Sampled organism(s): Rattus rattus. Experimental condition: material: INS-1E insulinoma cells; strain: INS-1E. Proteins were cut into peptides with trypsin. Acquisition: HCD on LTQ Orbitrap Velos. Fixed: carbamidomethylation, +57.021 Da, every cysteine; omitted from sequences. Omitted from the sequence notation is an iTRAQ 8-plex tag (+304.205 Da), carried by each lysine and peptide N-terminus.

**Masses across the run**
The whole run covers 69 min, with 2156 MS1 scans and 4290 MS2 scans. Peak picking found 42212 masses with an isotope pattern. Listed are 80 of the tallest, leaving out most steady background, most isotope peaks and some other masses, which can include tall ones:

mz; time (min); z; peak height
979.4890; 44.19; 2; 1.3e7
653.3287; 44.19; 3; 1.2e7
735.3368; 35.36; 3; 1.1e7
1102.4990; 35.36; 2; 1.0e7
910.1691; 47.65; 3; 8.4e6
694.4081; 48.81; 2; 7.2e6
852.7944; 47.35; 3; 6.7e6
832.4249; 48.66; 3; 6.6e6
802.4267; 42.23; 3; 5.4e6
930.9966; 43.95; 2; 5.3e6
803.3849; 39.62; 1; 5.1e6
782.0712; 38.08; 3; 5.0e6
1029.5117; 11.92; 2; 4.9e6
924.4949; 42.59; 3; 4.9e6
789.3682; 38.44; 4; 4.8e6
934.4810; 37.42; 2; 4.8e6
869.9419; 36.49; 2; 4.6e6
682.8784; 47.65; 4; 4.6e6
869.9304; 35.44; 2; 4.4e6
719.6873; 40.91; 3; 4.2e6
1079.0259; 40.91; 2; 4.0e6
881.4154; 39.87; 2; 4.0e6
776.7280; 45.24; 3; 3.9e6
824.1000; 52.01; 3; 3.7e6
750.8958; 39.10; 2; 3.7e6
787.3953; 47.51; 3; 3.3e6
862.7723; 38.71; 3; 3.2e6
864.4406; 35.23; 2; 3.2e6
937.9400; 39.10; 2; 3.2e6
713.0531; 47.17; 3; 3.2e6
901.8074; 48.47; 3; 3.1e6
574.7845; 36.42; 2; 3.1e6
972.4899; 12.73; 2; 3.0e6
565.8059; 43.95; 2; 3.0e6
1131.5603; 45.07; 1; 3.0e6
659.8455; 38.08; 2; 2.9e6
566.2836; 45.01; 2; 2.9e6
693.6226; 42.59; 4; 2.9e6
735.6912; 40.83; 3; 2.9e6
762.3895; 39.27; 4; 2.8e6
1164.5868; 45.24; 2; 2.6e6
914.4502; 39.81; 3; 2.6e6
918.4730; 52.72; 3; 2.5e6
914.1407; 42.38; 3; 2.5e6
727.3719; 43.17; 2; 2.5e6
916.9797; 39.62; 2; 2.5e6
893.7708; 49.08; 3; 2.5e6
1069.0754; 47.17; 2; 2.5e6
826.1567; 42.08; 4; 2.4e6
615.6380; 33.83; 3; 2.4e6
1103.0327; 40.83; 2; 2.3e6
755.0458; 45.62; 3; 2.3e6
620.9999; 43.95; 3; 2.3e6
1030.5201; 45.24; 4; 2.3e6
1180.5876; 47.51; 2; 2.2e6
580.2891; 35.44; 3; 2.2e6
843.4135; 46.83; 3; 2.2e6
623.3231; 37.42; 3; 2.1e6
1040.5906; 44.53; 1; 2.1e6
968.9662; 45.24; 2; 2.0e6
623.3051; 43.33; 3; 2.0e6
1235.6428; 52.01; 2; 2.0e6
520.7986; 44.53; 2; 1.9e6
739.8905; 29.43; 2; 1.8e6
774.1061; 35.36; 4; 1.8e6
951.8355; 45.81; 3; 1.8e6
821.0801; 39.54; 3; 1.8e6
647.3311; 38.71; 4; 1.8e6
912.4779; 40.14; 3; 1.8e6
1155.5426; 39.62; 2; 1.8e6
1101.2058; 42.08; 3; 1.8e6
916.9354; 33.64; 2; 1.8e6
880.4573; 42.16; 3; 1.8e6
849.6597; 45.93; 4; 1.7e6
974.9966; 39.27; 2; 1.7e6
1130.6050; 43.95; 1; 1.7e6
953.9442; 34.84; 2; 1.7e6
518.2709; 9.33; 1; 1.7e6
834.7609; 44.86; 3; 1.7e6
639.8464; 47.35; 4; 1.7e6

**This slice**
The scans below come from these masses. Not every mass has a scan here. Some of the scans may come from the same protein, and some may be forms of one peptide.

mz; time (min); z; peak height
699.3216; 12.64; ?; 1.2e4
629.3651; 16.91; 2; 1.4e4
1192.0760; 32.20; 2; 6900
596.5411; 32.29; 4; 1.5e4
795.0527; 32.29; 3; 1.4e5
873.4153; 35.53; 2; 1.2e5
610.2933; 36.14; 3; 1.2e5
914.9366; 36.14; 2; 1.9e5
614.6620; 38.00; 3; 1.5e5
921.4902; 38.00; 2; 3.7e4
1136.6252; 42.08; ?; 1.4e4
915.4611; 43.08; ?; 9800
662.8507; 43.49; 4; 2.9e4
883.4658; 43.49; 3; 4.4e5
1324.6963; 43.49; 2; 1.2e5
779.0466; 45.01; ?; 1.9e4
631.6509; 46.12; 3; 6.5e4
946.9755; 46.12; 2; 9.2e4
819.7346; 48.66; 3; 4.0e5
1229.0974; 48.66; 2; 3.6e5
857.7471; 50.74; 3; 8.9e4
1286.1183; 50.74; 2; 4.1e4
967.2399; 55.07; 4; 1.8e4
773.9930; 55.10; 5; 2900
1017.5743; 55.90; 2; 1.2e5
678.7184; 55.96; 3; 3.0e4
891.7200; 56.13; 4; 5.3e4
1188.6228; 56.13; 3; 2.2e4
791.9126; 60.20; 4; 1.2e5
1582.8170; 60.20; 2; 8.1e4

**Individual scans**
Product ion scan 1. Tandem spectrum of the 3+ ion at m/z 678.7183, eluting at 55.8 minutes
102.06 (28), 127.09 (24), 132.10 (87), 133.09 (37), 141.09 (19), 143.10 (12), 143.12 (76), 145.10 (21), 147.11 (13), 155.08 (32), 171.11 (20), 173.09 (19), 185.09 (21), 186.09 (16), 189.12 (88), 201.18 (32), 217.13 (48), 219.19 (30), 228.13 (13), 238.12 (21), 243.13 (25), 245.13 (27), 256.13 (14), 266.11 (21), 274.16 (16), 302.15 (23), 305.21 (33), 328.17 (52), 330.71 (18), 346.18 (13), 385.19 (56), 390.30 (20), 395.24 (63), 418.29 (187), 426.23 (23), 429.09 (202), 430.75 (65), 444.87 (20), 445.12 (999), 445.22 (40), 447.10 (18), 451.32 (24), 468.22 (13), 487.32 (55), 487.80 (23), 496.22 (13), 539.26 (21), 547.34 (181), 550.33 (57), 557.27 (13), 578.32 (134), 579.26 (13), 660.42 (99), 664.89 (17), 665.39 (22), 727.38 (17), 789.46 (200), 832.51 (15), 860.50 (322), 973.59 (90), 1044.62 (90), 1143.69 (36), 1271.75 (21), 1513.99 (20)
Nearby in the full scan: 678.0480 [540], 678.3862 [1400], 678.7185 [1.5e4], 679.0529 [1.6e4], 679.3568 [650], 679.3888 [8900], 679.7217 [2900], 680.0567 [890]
Top hit: IEIEAIAVQGPFTTAGL, confident
From: 2-iminobutanoate/2-iminopropanoate deaminase (Rida, P52759, Rattus norvegicus)
Matched peaks: 102.06 imm. E, 132.10 y1, 171.11 y2-H2O, 189.12 y2, 302.15 internal-GPF, 305.21 tag ion, 328.17 internal-PFT-H2O, 346.18 internal-PFT, 390.30 a1, 418.29 b1, 547.34 b2, 660.42 b3, 789.46 b4, 832.51 a5, 860.50 b5, 973.59 b6, 1044.62 b7, 1143.69 b8, 1271.75 b9

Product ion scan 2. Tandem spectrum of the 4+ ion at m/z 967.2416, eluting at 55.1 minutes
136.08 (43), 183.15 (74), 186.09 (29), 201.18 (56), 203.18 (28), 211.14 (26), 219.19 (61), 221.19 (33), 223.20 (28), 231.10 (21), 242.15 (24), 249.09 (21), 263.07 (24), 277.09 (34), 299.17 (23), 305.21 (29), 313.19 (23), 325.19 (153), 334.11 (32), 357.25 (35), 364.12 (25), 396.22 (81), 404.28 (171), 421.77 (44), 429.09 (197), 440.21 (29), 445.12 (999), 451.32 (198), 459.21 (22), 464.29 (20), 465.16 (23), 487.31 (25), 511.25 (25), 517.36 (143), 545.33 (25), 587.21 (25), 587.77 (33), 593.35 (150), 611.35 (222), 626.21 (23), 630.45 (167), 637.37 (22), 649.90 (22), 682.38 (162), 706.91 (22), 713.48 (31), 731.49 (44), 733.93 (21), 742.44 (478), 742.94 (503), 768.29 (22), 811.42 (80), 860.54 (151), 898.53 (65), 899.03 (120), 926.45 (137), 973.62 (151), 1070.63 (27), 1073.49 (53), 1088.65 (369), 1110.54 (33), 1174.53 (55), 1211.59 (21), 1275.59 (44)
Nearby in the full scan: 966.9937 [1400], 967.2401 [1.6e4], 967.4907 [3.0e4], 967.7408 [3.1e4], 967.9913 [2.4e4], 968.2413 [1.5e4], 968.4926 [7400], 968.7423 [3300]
Top hit: VIITEIDPINALQAAM[Oxidation]EGYEVTTM[Oxidation]DEACK, confident
From: Adenosylhomocysteinase (Ahcy, P10760, Rattus norvegicus)
Matched peaks: 136.08 imm. Y, 299.17 internal-INA, 305.21 tag ion, 313.19 internal-ALQ, 325.19 internal-PIN, 334.11 internal-M[Oxidation]EG, 364.12 internal-TM[Oxidation]D, 396.22 internal-PINA, 404.28 b1, 440.21 internal-DPIN, 451.32 y1, 459.21 internal-TEID, 465.16 internal-TTM[Oxidation]D, 517.36 b2, 587.77 y7^2, 611.35 y2, 630.45 b3, 637.37 internal-PINALQ, 682.38 y3, 713.48 b4-H2O, 731.49 b4, 811.42 y4, 860.54 b5, 926.45 y5, 973.62 b6, 1070.63 b7-H2O, 1073.49 y6, 1088.65 b7, 1110.54 y7-CH4SO, 1174.53 y7, 1211.59 y8-CH4SO, 1275.59 y8

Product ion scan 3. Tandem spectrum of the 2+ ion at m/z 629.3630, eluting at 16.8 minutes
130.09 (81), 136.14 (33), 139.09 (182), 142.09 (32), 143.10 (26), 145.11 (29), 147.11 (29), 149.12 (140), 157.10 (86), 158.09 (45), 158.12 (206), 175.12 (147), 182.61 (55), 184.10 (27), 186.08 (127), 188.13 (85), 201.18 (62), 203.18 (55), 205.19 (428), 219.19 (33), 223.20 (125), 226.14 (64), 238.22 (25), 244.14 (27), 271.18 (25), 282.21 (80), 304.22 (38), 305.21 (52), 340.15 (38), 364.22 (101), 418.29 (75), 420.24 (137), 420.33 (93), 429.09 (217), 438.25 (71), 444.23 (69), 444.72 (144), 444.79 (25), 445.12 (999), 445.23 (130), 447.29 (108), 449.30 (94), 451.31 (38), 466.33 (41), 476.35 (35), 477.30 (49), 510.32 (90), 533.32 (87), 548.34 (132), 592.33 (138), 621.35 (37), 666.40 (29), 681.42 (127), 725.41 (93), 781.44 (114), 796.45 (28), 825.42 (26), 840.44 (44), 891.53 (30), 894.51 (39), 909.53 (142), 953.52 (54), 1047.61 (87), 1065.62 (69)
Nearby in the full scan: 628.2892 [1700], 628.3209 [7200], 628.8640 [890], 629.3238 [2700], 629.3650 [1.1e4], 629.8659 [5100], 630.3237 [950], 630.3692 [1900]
Top hit: unassigned

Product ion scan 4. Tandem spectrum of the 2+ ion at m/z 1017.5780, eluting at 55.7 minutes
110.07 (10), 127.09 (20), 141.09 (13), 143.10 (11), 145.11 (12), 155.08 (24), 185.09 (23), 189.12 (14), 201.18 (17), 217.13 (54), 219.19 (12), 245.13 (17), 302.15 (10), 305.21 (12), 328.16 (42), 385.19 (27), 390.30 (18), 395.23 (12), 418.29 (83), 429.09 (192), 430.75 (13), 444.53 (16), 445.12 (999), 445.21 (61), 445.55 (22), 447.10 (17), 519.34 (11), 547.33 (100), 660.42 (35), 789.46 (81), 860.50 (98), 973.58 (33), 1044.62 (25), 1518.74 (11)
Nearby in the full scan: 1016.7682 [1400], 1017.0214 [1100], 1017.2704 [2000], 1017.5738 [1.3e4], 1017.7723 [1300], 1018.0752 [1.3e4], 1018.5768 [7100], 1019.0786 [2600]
The same neutral mass as scan 1, at another charge and at about the same time. Recurring here: that scan's b1, b2, b3, b4, b5, b6, b7 and y2.
Top hit: IEIEAIAVQGPFTTAGL, confident
From: 2-iminobutanoate/2-iminopropanoate deaminase (Rida, P52759, Rattus norvegicus)
Matched peaks: 189.12 y2, 302.15 internal-GPF, 305.21 tag ion, 390.30 a1, 418.29 b1, 519.34 a2, 547.33 b2, 660.42 b3, 789.46 b4, 860.50 b5, 973.58 b6, 1044.62 b7

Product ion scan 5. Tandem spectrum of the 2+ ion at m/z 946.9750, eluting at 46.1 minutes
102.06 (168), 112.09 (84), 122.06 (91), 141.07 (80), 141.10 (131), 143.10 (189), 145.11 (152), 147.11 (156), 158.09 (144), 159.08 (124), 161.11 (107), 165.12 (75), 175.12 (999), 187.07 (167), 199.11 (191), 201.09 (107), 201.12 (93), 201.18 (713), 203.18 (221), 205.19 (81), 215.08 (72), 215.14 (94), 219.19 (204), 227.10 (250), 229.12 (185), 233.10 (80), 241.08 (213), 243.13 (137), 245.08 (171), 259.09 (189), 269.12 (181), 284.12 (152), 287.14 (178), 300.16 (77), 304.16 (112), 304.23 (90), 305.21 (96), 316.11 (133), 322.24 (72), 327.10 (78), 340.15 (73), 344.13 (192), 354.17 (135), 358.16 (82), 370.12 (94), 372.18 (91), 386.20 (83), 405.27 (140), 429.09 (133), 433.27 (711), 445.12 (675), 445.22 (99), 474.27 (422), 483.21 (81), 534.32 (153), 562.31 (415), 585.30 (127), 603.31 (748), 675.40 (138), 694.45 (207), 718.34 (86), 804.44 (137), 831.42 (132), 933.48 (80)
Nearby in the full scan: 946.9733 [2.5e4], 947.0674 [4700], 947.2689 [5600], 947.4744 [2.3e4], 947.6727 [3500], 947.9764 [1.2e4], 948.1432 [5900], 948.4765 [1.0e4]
Top hit: QELEEELDEAVER, confident
From: Neuroendocrine convertase 2 (Pcsk2, P28841, Rattus norvegicus)
Matched peaks: 102.06 imm. E, 112.09 imm. R-NH3, 158.09 y1-NH3, 175.12 y1, 287.14 y2-NH3, 300.16 internal-EAV, 304.16 y2, 305.21 tag ion, 316.11 internal-DEA, 340.15 internal-ELD-H2O, 354.17 internal-ELE-H2O, 358.16 internal-ELD, 372.18 internal-ELE, 386.20 y3-NH3, 405.27 a1, 433.27 b1, 474.27 y4, 534.32 a2, 562.31 b2, 585.30 y5-H2O, 603.31 y5, 675.40 b3, 718.34 y6, 804.44 b4, 831.42 y7, 933.48 b5

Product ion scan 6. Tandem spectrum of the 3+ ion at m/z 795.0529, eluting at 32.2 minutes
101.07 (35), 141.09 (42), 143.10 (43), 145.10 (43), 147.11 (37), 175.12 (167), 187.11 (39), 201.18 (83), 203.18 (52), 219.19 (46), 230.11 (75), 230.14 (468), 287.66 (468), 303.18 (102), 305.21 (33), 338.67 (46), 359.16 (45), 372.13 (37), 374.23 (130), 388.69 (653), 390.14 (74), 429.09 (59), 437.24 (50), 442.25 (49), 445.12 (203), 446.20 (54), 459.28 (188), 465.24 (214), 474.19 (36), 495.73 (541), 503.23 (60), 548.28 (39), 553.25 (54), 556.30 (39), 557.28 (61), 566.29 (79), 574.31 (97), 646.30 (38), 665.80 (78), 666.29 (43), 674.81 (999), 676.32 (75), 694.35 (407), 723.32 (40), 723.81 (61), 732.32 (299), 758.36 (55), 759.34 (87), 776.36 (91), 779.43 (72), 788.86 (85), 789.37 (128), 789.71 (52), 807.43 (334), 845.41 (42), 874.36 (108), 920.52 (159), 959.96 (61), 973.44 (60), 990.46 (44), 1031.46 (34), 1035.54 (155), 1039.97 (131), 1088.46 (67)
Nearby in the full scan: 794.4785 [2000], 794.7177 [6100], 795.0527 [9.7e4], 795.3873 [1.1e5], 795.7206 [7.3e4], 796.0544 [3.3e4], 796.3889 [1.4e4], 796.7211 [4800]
Top hit: CTQIIN[Deamidated]GSVDVDSDDRQR, confident
From: ARL14 effector protein (Arl14ep, Q5FVK8, Rattus norvegicus)
Matched peaks: 101.07 imm. Q, 175.12 y1, 187.11 internal-SV, 230.11 internal-TQ, 230.14 y3^2, 287.66 y4^2, 303.18 y2, 305.21 tag ion, 359.16 internal-N[Deamidated]GSV, 388.69 y6^2, 437.24 a1, 442.25 y3-NH3, 446.20 y7^2, 459.28 y3, 465.24 b1, 474.19 internal-SDDR, 495.73 y8^2, 548.28 b2-H2O, 553.25 y9^2, 556.30 y4-H2O, 557.28 y4-NH3, 566.29 b2, 574.31 y4, 646.30 y11^2, 665.80 y12-H2O^2, 674.81 y12^2, 694.35 b3, 723.32 y13-H2O^2, 723.81 y13-NH3^2, 732.32 y13^2, 758.36 y6-H2O, 759.34 y6-NH3, 776.36 y6, 779.43 a4, 788.86 y14^2, 789.37 y14^2 13C, 807.43 b4, 845.41 y15^2, 874.36 y7-NH3, 920.52 b5, 959.96 y17^2, 973.44 y8-NH3, 990.46 y8, 1035.54 b6, 1088.46 y9-NH3

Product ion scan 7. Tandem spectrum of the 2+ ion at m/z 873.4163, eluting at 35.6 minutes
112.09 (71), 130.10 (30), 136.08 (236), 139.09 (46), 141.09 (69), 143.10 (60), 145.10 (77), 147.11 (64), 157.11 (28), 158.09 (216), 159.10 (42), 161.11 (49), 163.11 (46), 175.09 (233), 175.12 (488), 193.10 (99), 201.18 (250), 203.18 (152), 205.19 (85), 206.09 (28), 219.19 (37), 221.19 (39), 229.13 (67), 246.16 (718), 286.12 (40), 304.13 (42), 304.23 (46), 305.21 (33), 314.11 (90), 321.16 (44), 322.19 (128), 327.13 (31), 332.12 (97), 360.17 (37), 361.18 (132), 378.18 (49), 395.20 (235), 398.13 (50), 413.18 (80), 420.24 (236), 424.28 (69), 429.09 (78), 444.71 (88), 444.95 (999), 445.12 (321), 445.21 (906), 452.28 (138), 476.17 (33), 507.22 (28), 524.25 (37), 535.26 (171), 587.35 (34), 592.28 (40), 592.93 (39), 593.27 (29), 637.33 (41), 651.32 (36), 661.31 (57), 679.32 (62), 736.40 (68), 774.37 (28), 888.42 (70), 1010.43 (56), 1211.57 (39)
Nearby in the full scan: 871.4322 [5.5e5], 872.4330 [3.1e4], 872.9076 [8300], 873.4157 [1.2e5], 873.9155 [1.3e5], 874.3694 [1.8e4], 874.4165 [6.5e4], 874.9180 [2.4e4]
Top hit: DDGSW[Oxidation]EVIEGYR, likely
From: Glutamate dehydrogenase 1, mitochondrial (Glud1, P10860, Rattus norvegicus), if the peptide is right
Matched peaks: 112.09 imm. R-NH3, 136.08 imm. Y, 157.11 y1-H2O, 158.09 y1-NH3, 175.12 y1, 305.21 tag ion, 321.16 y2-NH3, 378.18 y3-NH3, 395.20 y3, 420.24 b1, 476.17 internal-GSW[Oxidation]E, 507.22 y4-NH3, 524.25 y4, 535.26 b2, 592.28 b3, 637.33 y5, 651.32 a4, 661.31 b4-H2O, 679.32 b4, 736.40 y6, 1010.43 b6, 1211.57 y10

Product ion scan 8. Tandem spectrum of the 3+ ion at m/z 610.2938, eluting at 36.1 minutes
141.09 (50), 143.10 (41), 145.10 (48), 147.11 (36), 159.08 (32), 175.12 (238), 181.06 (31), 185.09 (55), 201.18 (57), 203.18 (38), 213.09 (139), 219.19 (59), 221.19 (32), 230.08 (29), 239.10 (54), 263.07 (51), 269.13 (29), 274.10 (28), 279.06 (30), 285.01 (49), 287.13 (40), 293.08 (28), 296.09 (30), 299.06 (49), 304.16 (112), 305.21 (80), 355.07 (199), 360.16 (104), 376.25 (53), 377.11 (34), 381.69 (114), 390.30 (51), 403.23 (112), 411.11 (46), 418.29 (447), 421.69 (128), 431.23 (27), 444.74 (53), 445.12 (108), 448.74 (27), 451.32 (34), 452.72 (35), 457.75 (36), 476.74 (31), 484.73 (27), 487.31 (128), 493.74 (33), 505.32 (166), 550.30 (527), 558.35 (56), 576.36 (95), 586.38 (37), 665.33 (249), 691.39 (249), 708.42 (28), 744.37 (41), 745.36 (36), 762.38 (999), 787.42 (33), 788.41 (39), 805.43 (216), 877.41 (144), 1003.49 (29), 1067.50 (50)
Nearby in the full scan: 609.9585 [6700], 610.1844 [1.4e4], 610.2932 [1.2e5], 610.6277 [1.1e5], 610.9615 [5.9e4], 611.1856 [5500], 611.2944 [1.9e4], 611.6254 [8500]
Top hit: LSADNM[Oxidation]DPDFVER, confident
From: Sorting nexin-4 (Snx4, A0A8I6AAD8, Rattus norvegicus)
Matched peaks: 159.08 internal-SA, 175.12 y1, 185.09 internal-DP-CO, 213.09 internal-DP, 230.08 internal-DN, 263.07 internal-M[Oxidation]D, 274.10 internal-SAD, 287.13 y2-NH3, 304.16 y2, 305.21 tag ion, 360.16 internal-PDF, 377.11 internal-DNM[Oxidation], 381.69 y6^2, 390.30 a1, 403.23 y3, 418.29 b1, 487.31 b2-H2O, 505.32 b2, 550.30 y4, 576.36 b3, 665.33 y5, 691.39 b4, 744.37 y6-H2O, 745.36 y6-H2O 13C, 762.38 y6, 787.42 b5-H2O, 788.41 b5-NH3, 805.43 b5, 877.41 y7, 1003.49 b7-CH4SO, 1067.50 b7

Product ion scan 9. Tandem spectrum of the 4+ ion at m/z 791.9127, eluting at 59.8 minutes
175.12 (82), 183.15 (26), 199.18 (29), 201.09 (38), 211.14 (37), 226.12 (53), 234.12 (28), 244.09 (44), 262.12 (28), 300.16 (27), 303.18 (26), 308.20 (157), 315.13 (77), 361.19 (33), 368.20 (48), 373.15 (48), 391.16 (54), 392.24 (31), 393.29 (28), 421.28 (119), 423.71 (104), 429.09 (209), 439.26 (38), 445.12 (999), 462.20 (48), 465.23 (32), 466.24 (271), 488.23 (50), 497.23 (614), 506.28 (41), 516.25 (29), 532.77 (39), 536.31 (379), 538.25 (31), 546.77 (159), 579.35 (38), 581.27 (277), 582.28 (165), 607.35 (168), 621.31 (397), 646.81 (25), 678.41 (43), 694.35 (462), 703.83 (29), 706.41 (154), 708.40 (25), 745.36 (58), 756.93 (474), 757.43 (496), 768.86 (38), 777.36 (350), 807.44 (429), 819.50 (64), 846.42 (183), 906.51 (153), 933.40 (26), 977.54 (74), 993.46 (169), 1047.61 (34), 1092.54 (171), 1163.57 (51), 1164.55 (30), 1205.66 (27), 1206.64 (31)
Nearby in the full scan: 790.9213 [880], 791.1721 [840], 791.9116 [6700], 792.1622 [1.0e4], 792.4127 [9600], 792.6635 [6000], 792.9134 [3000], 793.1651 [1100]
Top hit: SNDPQM[Oxidation]VAENFVPPLLDAVLIDYQR, confident
From: Exportin-1 (Xpo1, Q80U96, Rattus norvegicus)
Matched peaks: 175.12 y1, 183.15 internal-PL-CO, 201.09 internal-AE, 211.14 internal-PL, 226.12 internal-PQ, 234.12 internal-NF-CO, 244.09 internal-EN, 262.12 internal-NF, 300.16 internal-VAE, 303.18 y2, 308.20 internal-PPL, 315.13 internal-AEN, 361.19 internal-NFV, 373.15 internal-PQM[Oxidation], 391.16 internal-ENF, 392.24 b1, 421.28 internal-PPLL, 439.26 internal-PLLD, 462.20 internal-AENF, 466.24 y3, 506.28 b2, 536.31 internal-PPLLD, 581.27 y4, 582.28 y4 13C, 607.35 internal-PPLLDA, 621.31 b3, 694.35 y5, 708.40 y12^2, 756.93 y13^2, 757.43 y13^2 13C, 807.44 y6, 846.42 b5, 906.51 y7, 977.54 y8, 993.46 b6, 1092.54 b7, 1163.57 b8, 1164.55 b8 13C, 1205.66 y10

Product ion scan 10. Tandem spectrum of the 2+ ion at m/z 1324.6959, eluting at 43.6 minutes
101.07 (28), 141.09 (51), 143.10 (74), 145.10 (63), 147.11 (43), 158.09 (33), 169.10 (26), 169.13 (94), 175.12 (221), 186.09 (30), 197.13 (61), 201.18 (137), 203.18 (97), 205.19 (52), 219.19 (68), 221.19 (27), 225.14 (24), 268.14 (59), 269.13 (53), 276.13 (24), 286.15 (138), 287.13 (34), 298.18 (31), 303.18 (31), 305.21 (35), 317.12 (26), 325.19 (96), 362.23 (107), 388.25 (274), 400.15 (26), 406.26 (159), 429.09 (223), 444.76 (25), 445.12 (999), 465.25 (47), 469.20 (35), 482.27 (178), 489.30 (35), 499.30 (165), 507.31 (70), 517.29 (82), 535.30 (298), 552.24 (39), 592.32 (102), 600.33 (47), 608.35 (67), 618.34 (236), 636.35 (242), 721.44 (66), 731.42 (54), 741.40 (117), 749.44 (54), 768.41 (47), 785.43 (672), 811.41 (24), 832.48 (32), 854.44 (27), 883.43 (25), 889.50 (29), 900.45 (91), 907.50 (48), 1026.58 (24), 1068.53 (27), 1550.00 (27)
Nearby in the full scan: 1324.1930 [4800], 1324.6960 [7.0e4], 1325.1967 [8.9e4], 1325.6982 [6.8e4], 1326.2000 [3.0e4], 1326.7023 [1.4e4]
Top hit: TETITGFQVDAIPAN[Deamidated]GQTPVQR, probable
From: Fibronectin (Fn1, P04937, Rattus norvegicus)
Matched peaks: 101.07 imm. Q, 158.09 y1-NH3, 169.10 internal-PA, 169.13 internal-PV-CO, 175.12 y1, 186.09 internal-GQ, 197.13 internal-PV, 269.13 internal-GQT-H2O, 276.13 internal-FQ, 286.15 y2-NH3, 287.13 internal-GQT, 298.18 internal-TPV, 303.18 y2, 305.21 tag ion, 325.19 internal-PVQ, 406.26 b1, 469.20 internal-PAN[Deamidated]GQ, 482.27 y4-NH3, 499.30 y4, 507.31 a2, 517.29 b2-H2O, 535.30 b2, 608.35 a3, 618.34 b3-H2O, 636.35 b3, 721.44 a4, 731.42 b4-H2O, 749.44 b4, 768.41 y7-NH3, 785.43 y7, 832.48 b5-H2O, 883.43 y8-NH3, 889.50 b6-H2O, 900.45 y8, 907.50 b6, 1068.53 y10

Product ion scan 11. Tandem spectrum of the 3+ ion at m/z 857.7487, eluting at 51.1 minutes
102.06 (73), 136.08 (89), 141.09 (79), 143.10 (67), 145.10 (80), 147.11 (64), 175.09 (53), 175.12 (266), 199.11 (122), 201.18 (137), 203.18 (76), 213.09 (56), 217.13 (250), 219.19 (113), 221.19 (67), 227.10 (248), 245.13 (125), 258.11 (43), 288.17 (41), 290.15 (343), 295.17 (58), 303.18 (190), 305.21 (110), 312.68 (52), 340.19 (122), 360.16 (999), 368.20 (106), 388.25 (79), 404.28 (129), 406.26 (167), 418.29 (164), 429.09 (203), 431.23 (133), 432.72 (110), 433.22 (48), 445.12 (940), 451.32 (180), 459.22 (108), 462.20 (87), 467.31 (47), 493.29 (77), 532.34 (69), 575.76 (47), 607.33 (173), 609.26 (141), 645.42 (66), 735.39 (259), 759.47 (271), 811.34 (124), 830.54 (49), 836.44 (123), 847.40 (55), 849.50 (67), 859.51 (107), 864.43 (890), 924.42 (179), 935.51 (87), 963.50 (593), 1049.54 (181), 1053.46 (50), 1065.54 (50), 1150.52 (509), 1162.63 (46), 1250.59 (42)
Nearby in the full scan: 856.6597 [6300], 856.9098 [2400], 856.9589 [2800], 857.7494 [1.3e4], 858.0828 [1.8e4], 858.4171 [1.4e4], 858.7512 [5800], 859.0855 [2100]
Top hit: TSNQEVPFDVPELW[Oxidation]FGDDR, probable
From: Leucine-rich PPR motif-containing protein, mitochondrial (Lrpprc, Q5SGE0, Rattus norvegicus)
Matched peaks: 102.06 imm. E, 175.12 y1, 290.15 y2, 305.21 tag ion, 340.19 internal-PEL, 360.16 internal-PFD, 406.26 b1, 459.22 internal-VPFD, 462.20 y4, 493.29 b2, 575.76 y9^2, 607.33 b3, 609.26 y5, 735.39 b4, 811.34 y6, 836.44 a5, 847.40 b5-NH3, 864.43 b5, 924.42 y7, 935.51 a6, 963.50 b6, 1053.46 y8, 1150.52 y9

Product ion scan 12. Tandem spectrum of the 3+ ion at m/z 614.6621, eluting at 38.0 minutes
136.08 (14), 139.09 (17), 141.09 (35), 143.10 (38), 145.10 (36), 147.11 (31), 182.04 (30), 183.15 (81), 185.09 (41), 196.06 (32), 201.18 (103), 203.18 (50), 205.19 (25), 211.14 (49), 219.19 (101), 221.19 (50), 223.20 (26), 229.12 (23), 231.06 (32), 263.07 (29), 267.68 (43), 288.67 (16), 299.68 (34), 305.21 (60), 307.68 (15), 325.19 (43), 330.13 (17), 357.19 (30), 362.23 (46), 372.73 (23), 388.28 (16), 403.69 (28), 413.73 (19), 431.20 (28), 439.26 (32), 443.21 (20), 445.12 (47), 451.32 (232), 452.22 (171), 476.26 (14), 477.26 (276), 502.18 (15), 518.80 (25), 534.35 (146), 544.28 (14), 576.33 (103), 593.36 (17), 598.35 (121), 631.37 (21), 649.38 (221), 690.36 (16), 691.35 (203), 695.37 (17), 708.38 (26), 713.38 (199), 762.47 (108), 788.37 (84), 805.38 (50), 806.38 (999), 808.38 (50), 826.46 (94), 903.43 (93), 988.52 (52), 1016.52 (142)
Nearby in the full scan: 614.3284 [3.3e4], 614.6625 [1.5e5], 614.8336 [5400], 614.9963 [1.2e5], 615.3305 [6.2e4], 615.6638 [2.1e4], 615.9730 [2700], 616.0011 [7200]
Top hit: GDVDDPLLDM[Oxidation]K, confident
From: KAT8 regulatory NSL complex subunit 3 (Kansl3, Q3KR73, Rattus norvegicus)
Matched peaks: 183.15 internal-PL-CO, 211.14 internal-PL, 229.12 internal-LD, 231.06 internal-DD, 263.07 internal-DM[Oxidation], 267.68 y2-CH4SO^2, 299.68 y2^2, 305.21 tag ion, 325.19 y3-CH4SO^2, 330.13 internal-DVD, 357.19 y3^2, 362.23 b1, 413.73 y4^2, 439.26 internal-DPLL, 451.32 y1, 477.26 b2, 518.80 y6^2, 534.35 y2-CH4SO, 576.33 b3, 598.35 y2, 649.38 y3-CH4SO, 691.35 b4, 695.37 y3-H2O, 713.38 y3, 762.47 y4-CH4SO, 788.37 b5-H2O, 806.38 b5, 826.46 y4, 903.43 b6, 988.52 a7, 1016.52 b7

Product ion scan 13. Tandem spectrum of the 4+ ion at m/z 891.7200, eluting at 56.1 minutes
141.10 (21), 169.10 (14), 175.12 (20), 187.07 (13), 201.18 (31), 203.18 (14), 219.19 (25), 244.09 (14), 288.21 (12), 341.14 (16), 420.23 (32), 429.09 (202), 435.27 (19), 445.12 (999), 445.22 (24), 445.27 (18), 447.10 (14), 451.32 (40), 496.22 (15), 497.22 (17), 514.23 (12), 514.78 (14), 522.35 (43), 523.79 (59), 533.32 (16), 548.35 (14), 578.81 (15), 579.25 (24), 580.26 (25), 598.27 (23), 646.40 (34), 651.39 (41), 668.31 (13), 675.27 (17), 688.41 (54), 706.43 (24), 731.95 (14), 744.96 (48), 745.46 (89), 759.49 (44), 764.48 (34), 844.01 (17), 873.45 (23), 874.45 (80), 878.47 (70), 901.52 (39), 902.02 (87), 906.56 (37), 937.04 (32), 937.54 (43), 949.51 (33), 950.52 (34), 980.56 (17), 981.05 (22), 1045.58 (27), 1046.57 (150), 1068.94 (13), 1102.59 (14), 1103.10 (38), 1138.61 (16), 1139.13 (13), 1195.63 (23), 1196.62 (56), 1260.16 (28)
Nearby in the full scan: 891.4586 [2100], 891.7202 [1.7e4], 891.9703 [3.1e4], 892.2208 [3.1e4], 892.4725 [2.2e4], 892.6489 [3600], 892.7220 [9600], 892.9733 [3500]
Top hit: DLLLFLAERLPTDASEDADQPAGDSAIFLR, confident
From: Coiled-coil domain-containing protein 22 (Ccdc22, P86182, Rattus norvegicus)
Matched peaks: 175.12 y1, 244.09 internal-AGD, 288.21 y2, 341.14 internal-DQP, 420.23 b1, 435.27 y3, 514.78 y10-H2O^2, 523.79 y10^2, 533.32 b2, 548.35 y4, 578.81 y11-H2O^2, 646.40 b3, 688.41 b9^2, 706.43 y6, 744.96 b10^2, 759.49 b4, 844.01 b12^2, 878.47 y8, 901.52 b13^2, 906.56 b5, 937.04 b14^2, 937.54 b14^2 13C, 949.51 y9, 950.52 y9 13C, 980.56 b15^2, 981.05 b15^2 13C, 1046.57 y10, 1102.59 b17^2, 1195.63 b19^2

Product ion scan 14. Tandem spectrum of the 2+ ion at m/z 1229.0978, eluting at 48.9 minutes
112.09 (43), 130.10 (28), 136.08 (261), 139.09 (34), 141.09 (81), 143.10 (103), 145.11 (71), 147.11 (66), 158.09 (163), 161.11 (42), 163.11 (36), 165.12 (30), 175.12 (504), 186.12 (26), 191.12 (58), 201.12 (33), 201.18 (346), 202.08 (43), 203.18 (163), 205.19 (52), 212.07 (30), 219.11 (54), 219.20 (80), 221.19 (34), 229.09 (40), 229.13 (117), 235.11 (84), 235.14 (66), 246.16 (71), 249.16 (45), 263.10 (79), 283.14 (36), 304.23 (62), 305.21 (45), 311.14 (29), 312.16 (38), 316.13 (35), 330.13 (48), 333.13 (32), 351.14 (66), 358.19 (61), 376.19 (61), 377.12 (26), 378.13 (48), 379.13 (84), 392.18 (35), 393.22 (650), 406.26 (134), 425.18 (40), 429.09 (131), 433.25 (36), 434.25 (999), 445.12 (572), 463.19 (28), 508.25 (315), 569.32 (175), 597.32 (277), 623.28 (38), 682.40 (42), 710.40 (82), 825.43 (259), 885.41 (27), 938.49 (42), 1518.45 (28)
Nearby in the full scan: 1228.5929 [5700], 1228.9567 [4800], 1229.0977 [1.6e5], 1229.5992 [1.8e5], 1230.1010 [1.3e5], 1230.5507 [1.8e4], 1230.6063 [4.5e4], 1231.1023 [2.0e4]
Top hit: EYLDLTASNNFYVDDFAR, confident
From: UDP-glucose:glycoprotein glucosyltransferase 1 (Uggt1, Q9JLA3, Rattus norvegicus)
Matched peaks: 112.09 imm. R-NH3, 136.08 imm. Y, 158.09 y1-NH3, 175.12 y1, 191.12 internal-FA-CO, 202.08 internal-SN, 219.11 internal-FA, 229.09 internal-NN, 229.13 y2-NH3, 235.11 internal-DF-CO, 246.16 y2, 263.10 internal-DF, 283.14 internal-FY-CO, 305.21 tag ion, 311.14 internal-FY, 316.13 internal-SNN, 330.13 internal-VDD, 376.19 y3-NH3, 378.13 internal-DDF, 392.18 internal-YLD, 393.22 y3, 406.26 a1, 425.18 internal-NFY, 434.25 b1, 463.19 internal-SNNF, 508.25 y4, 569.32 a2, 597.32 b2, 623.28 y5, 682.40 a3, 710.40 b3, 825.43 b4, 885.41 y7

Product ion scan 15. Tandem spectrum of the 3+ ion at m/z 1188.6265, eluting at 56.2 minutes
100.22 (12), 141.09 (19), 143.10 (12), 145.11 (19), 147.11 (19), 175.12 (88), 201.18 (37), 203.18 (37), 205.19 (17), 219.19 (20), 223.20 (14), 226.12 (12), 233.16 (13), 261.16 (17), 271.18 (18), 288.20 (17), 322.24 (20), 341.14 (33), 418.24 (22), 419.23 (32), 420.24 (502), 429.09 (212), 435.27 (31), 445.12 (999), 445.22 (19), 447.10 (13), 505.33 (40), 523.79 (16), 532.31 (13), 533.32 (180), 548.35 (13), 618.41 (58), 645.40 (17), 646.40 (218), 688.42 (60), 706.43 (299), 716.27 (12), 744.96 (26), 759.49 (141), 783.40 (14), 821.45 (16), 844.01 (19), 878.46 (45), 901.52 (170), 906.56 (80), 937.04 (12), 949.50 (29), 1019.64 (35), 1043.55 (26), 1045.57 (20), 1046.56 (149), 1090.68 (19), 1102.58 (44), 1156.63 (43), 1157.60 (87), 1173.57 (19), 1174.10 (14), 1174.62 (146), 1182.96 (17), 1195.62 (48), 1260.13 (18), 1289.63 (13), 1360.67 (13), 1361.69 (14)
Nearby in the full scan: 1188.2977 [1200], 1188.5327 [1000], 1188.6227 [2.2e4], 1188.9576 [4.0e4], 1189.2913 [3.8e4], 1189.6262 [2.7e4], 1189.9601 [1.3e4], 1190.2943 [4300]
The same neutral mass as scan 13, in a different charge state and at about the same time. Shared peaks include scan 13's y2, y3, y4, y6, y8, y9, y10 and y10^2.
Top hit: DLLLFLAERLPTDASEDADQPAGDSAIFLR, confident
From: Coiled-coil domain-containing protein 22 (Ccdc22, P86182, Rattus norvegicus)
Matched peaks: 175.12 y1, 226.12 internal-QP, 233.16 internal-LF-CO, 261.16 internal-LF, 271.18 y2-NH3, 288.20 y2, 341.14 internal-DQP, 418.24 y3-NH3, 419.23 internal-SAIF, 420.24 b1, 435.27 y3, 505.33 a2, 523.79 y10^2, 533.32 b2, 548.35 y4, 618.41 a3, 646.40 b3, 688.42 b9^2, 706.43 y6, 744.96 b10^2, 759.49 b4, 821.45 y7, 844.01 b12^2, 878.46 y8, 901.52 b13^2, 906.56 b5, 937.04 b14^2, 949.50 y9, 1019.64 b6, 1046.56 y10, 1090.68 b7, 1102.58 b17^2, 1156.63 y11-H2O, 1157.60 y11-NH3, 1174.62 y11, 1182.96 precursor-NH3^3, 1195.62 b19^2, 1289.63 y12, 1360.67 y13, 1361.69 y13 13C

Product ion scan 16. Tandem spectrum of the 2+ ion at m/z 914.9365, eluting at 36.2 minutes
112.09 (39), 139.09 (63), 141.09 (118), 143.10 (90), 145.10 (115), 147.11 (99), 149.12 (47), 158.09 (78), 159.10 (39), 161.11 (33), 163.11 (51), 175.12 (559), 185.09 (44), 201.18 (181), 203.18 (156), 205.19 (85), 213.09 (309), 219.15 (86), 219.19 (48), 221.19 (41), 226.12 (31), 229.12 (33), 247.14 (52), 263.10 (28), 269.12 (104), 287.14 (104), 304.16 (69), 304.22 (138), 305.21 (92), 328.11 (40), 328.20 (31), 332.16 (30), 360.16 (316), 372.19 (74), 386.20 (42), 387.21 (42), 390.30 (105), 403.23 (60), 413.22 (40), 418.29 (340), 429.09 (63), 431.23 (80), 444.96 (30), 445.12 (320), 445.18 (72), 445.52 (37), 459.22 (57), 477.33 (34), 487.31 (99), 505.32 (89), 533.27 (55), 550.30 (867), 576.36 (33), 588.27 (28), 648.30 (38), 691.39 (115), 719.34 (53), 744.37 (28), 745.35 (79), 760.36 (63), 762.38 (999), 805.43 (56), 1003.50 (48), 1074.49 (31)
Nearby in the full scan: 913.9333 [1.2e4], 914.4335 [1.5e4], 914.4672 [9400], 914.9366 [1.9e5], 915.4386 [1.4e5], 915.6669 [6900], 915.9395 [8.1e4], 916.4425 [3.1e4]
The same neutral mass as scan 8, at another charge and at about the same time. Recurring here: that scan's b3, b4, b5, y1, y2, y3, y4 and y6.
Top hit: LSADNM[Oxidation]DPDFVER, confident
From: Sorting nexin-4 (Snx4, A0A8I6AAD8, Rattus norvegicus)
Matched peaks: 112.09 imm. R-NH3, 158.09 y1-NH3, 175.12 y1, 185.09 internal-DP-CO, 213.09 internal-DP, 219.15 internal-FV-CO, 229.12 internal-VE, 247.14 internal-FV, 263.10 internal-DF, 287.14 y2-NH3, 304.16 y2, 305.21 tag ion, 328.11 internal-DPD, 360.16 internal-PDF, 386.20 y3-NH3, 390.30 a1, 403.23 y3, 418.29 b1, 459.22 internal-PDFV, 477.33 a2, 487.31 b2-H2O, 505.32 b2, 533.27 y4-NH3, 550.30 y4, 576.36 b3, 588.27 internal-PDFVE, 648.30 y5-NH3, 691.39 b4, 744.37 y6-H2O, 745.35 y6-NH3, 762.38 y6, 805.43 b5, 1003.50 b7-CH4SO, 1074.49 y9-CH4SO

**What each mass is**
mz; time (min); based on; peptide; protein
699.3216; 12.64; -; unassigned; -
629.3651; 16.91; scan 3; unassigned; -
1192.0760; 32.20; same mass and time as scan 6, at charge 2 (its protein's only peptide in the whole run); CTQIIN[Deamidated]GSVDVDSDDRQR; Arl14ep (rests on one peptide)
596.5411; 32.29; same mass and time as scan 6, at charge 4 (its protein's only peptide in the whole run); CTQIIN[Deamidated]GSVDVDSDDRQR; Arl14ep (rests on one peptide)
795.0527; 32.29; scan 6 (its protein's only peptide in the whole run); CTQIIN[Deamidated]GSVDVDSDDRQR; Arl14ep (rests on one peptide)
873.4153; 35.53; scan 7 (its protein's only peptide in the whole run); DDGSW[Oxidation]EVIEGYR (uncertain); Glud1, if the peptide is right (rests on one peptide)
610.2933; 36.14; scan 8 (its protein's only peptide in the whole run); LSADNM[Oxidation]DPDFVER; Snx4 (rests on one peptide)
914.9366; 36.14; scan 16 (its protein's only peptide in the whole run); LSADNM[Oxidation]DPDFVER; Snx4 (rests on one peptide)
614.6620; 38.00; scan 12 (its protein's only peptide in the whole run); GDVDDPLLDM[Oxidation]K; Kansl3 (rests on one peptide)
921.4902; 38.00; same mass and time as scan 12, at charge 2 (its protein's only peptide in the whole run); GDVDDPLLDM[Oxidation]K; Kansl3 (rests on one peptide)
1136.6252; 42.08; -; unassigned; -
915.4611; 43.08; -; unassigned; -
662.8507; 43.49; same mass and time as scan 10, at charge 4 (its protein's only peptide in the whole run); TETITGFQVDAIPAN[Deamidated]GQTPVQR; Fn1 (rests on one peptide)
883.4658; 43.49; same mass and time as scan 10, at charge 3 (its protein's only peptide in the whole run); TETITGFQVDAIPAN[Deamidated]GQTPVQR; Fn1 (rests on one peptide)
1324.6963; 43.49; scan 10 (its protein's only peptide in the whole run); TETITGFQVDAIPAN[Deamidated]GQTPVQR; Fn1 (rests on one peptide)
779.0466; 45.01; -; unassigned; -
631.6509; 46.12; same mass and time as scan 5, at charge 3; QELEEELDEAVER; Pcsk2
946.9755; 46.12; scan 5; QELEEELDEAVER; Pcsk2
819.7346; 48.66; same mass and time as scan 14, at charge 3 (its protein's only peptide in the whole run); EYLDLTASNNFYVDDFAR; Uggt1 (rests on one peptide)
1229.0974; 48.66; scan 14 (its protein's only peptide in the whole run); EYLDLTASNNFYVDDFAR; Uggt1 (rests on one peptide)
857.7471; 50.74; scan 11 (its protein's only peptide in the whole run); TSNQEVPFDVPELW[Oxidation]FGDDR; Lrpprc (rests on one peptide)
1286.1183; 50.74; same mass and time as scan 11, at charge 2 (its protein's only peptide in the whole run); TSNQEVPFDVPELW[Oxidation]FGDDR; Lrpprc (rests on one peptide)
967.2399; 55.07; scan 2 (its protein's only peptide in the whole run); VIITEIDPINALQAAM[Oxidation]EGYEVTTM[Oxidation]DEACK; Ahcy (rests on one peptide)
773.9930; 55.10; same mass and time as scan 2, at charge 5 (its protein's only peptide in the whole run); VIITEIDPINALQAAM[Oxidation]EGYEVTTM[Oxidation]DEACK; Ahcy (rests on one peptide)
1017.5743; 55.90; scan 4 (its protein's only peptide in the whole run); IEIEAIAVQGPFTTAGL; Rida (rests on one peptide)
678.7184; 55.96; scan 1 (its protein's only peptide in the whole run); IEIEAIAVQGPFTTAGL; Rida (rests on one peptide)
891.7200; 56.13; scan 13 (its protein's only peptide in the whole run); DLLLFLAERLPTDASEDADQPAGDSAIFLR; Ccdc22 (rests on one peptide)
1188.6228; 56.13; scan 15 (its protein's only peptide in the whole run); DLLLFLAERLPTDASEDADQPAGDSAIFLR; Ccdc22 (rests on one peptide)
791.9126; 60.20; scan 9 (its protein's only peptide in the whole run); SNDPQM[Oxidation]VAENFVPPLLDAVLIDYQR; Xpo1 (rests on one peptide)
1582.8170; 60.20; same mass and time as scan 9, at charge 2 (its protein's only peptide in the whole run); SNDPQM[Oxidation]VAENFVPPLLDAVLIDYQR; Xpo1 (rests on one peptide)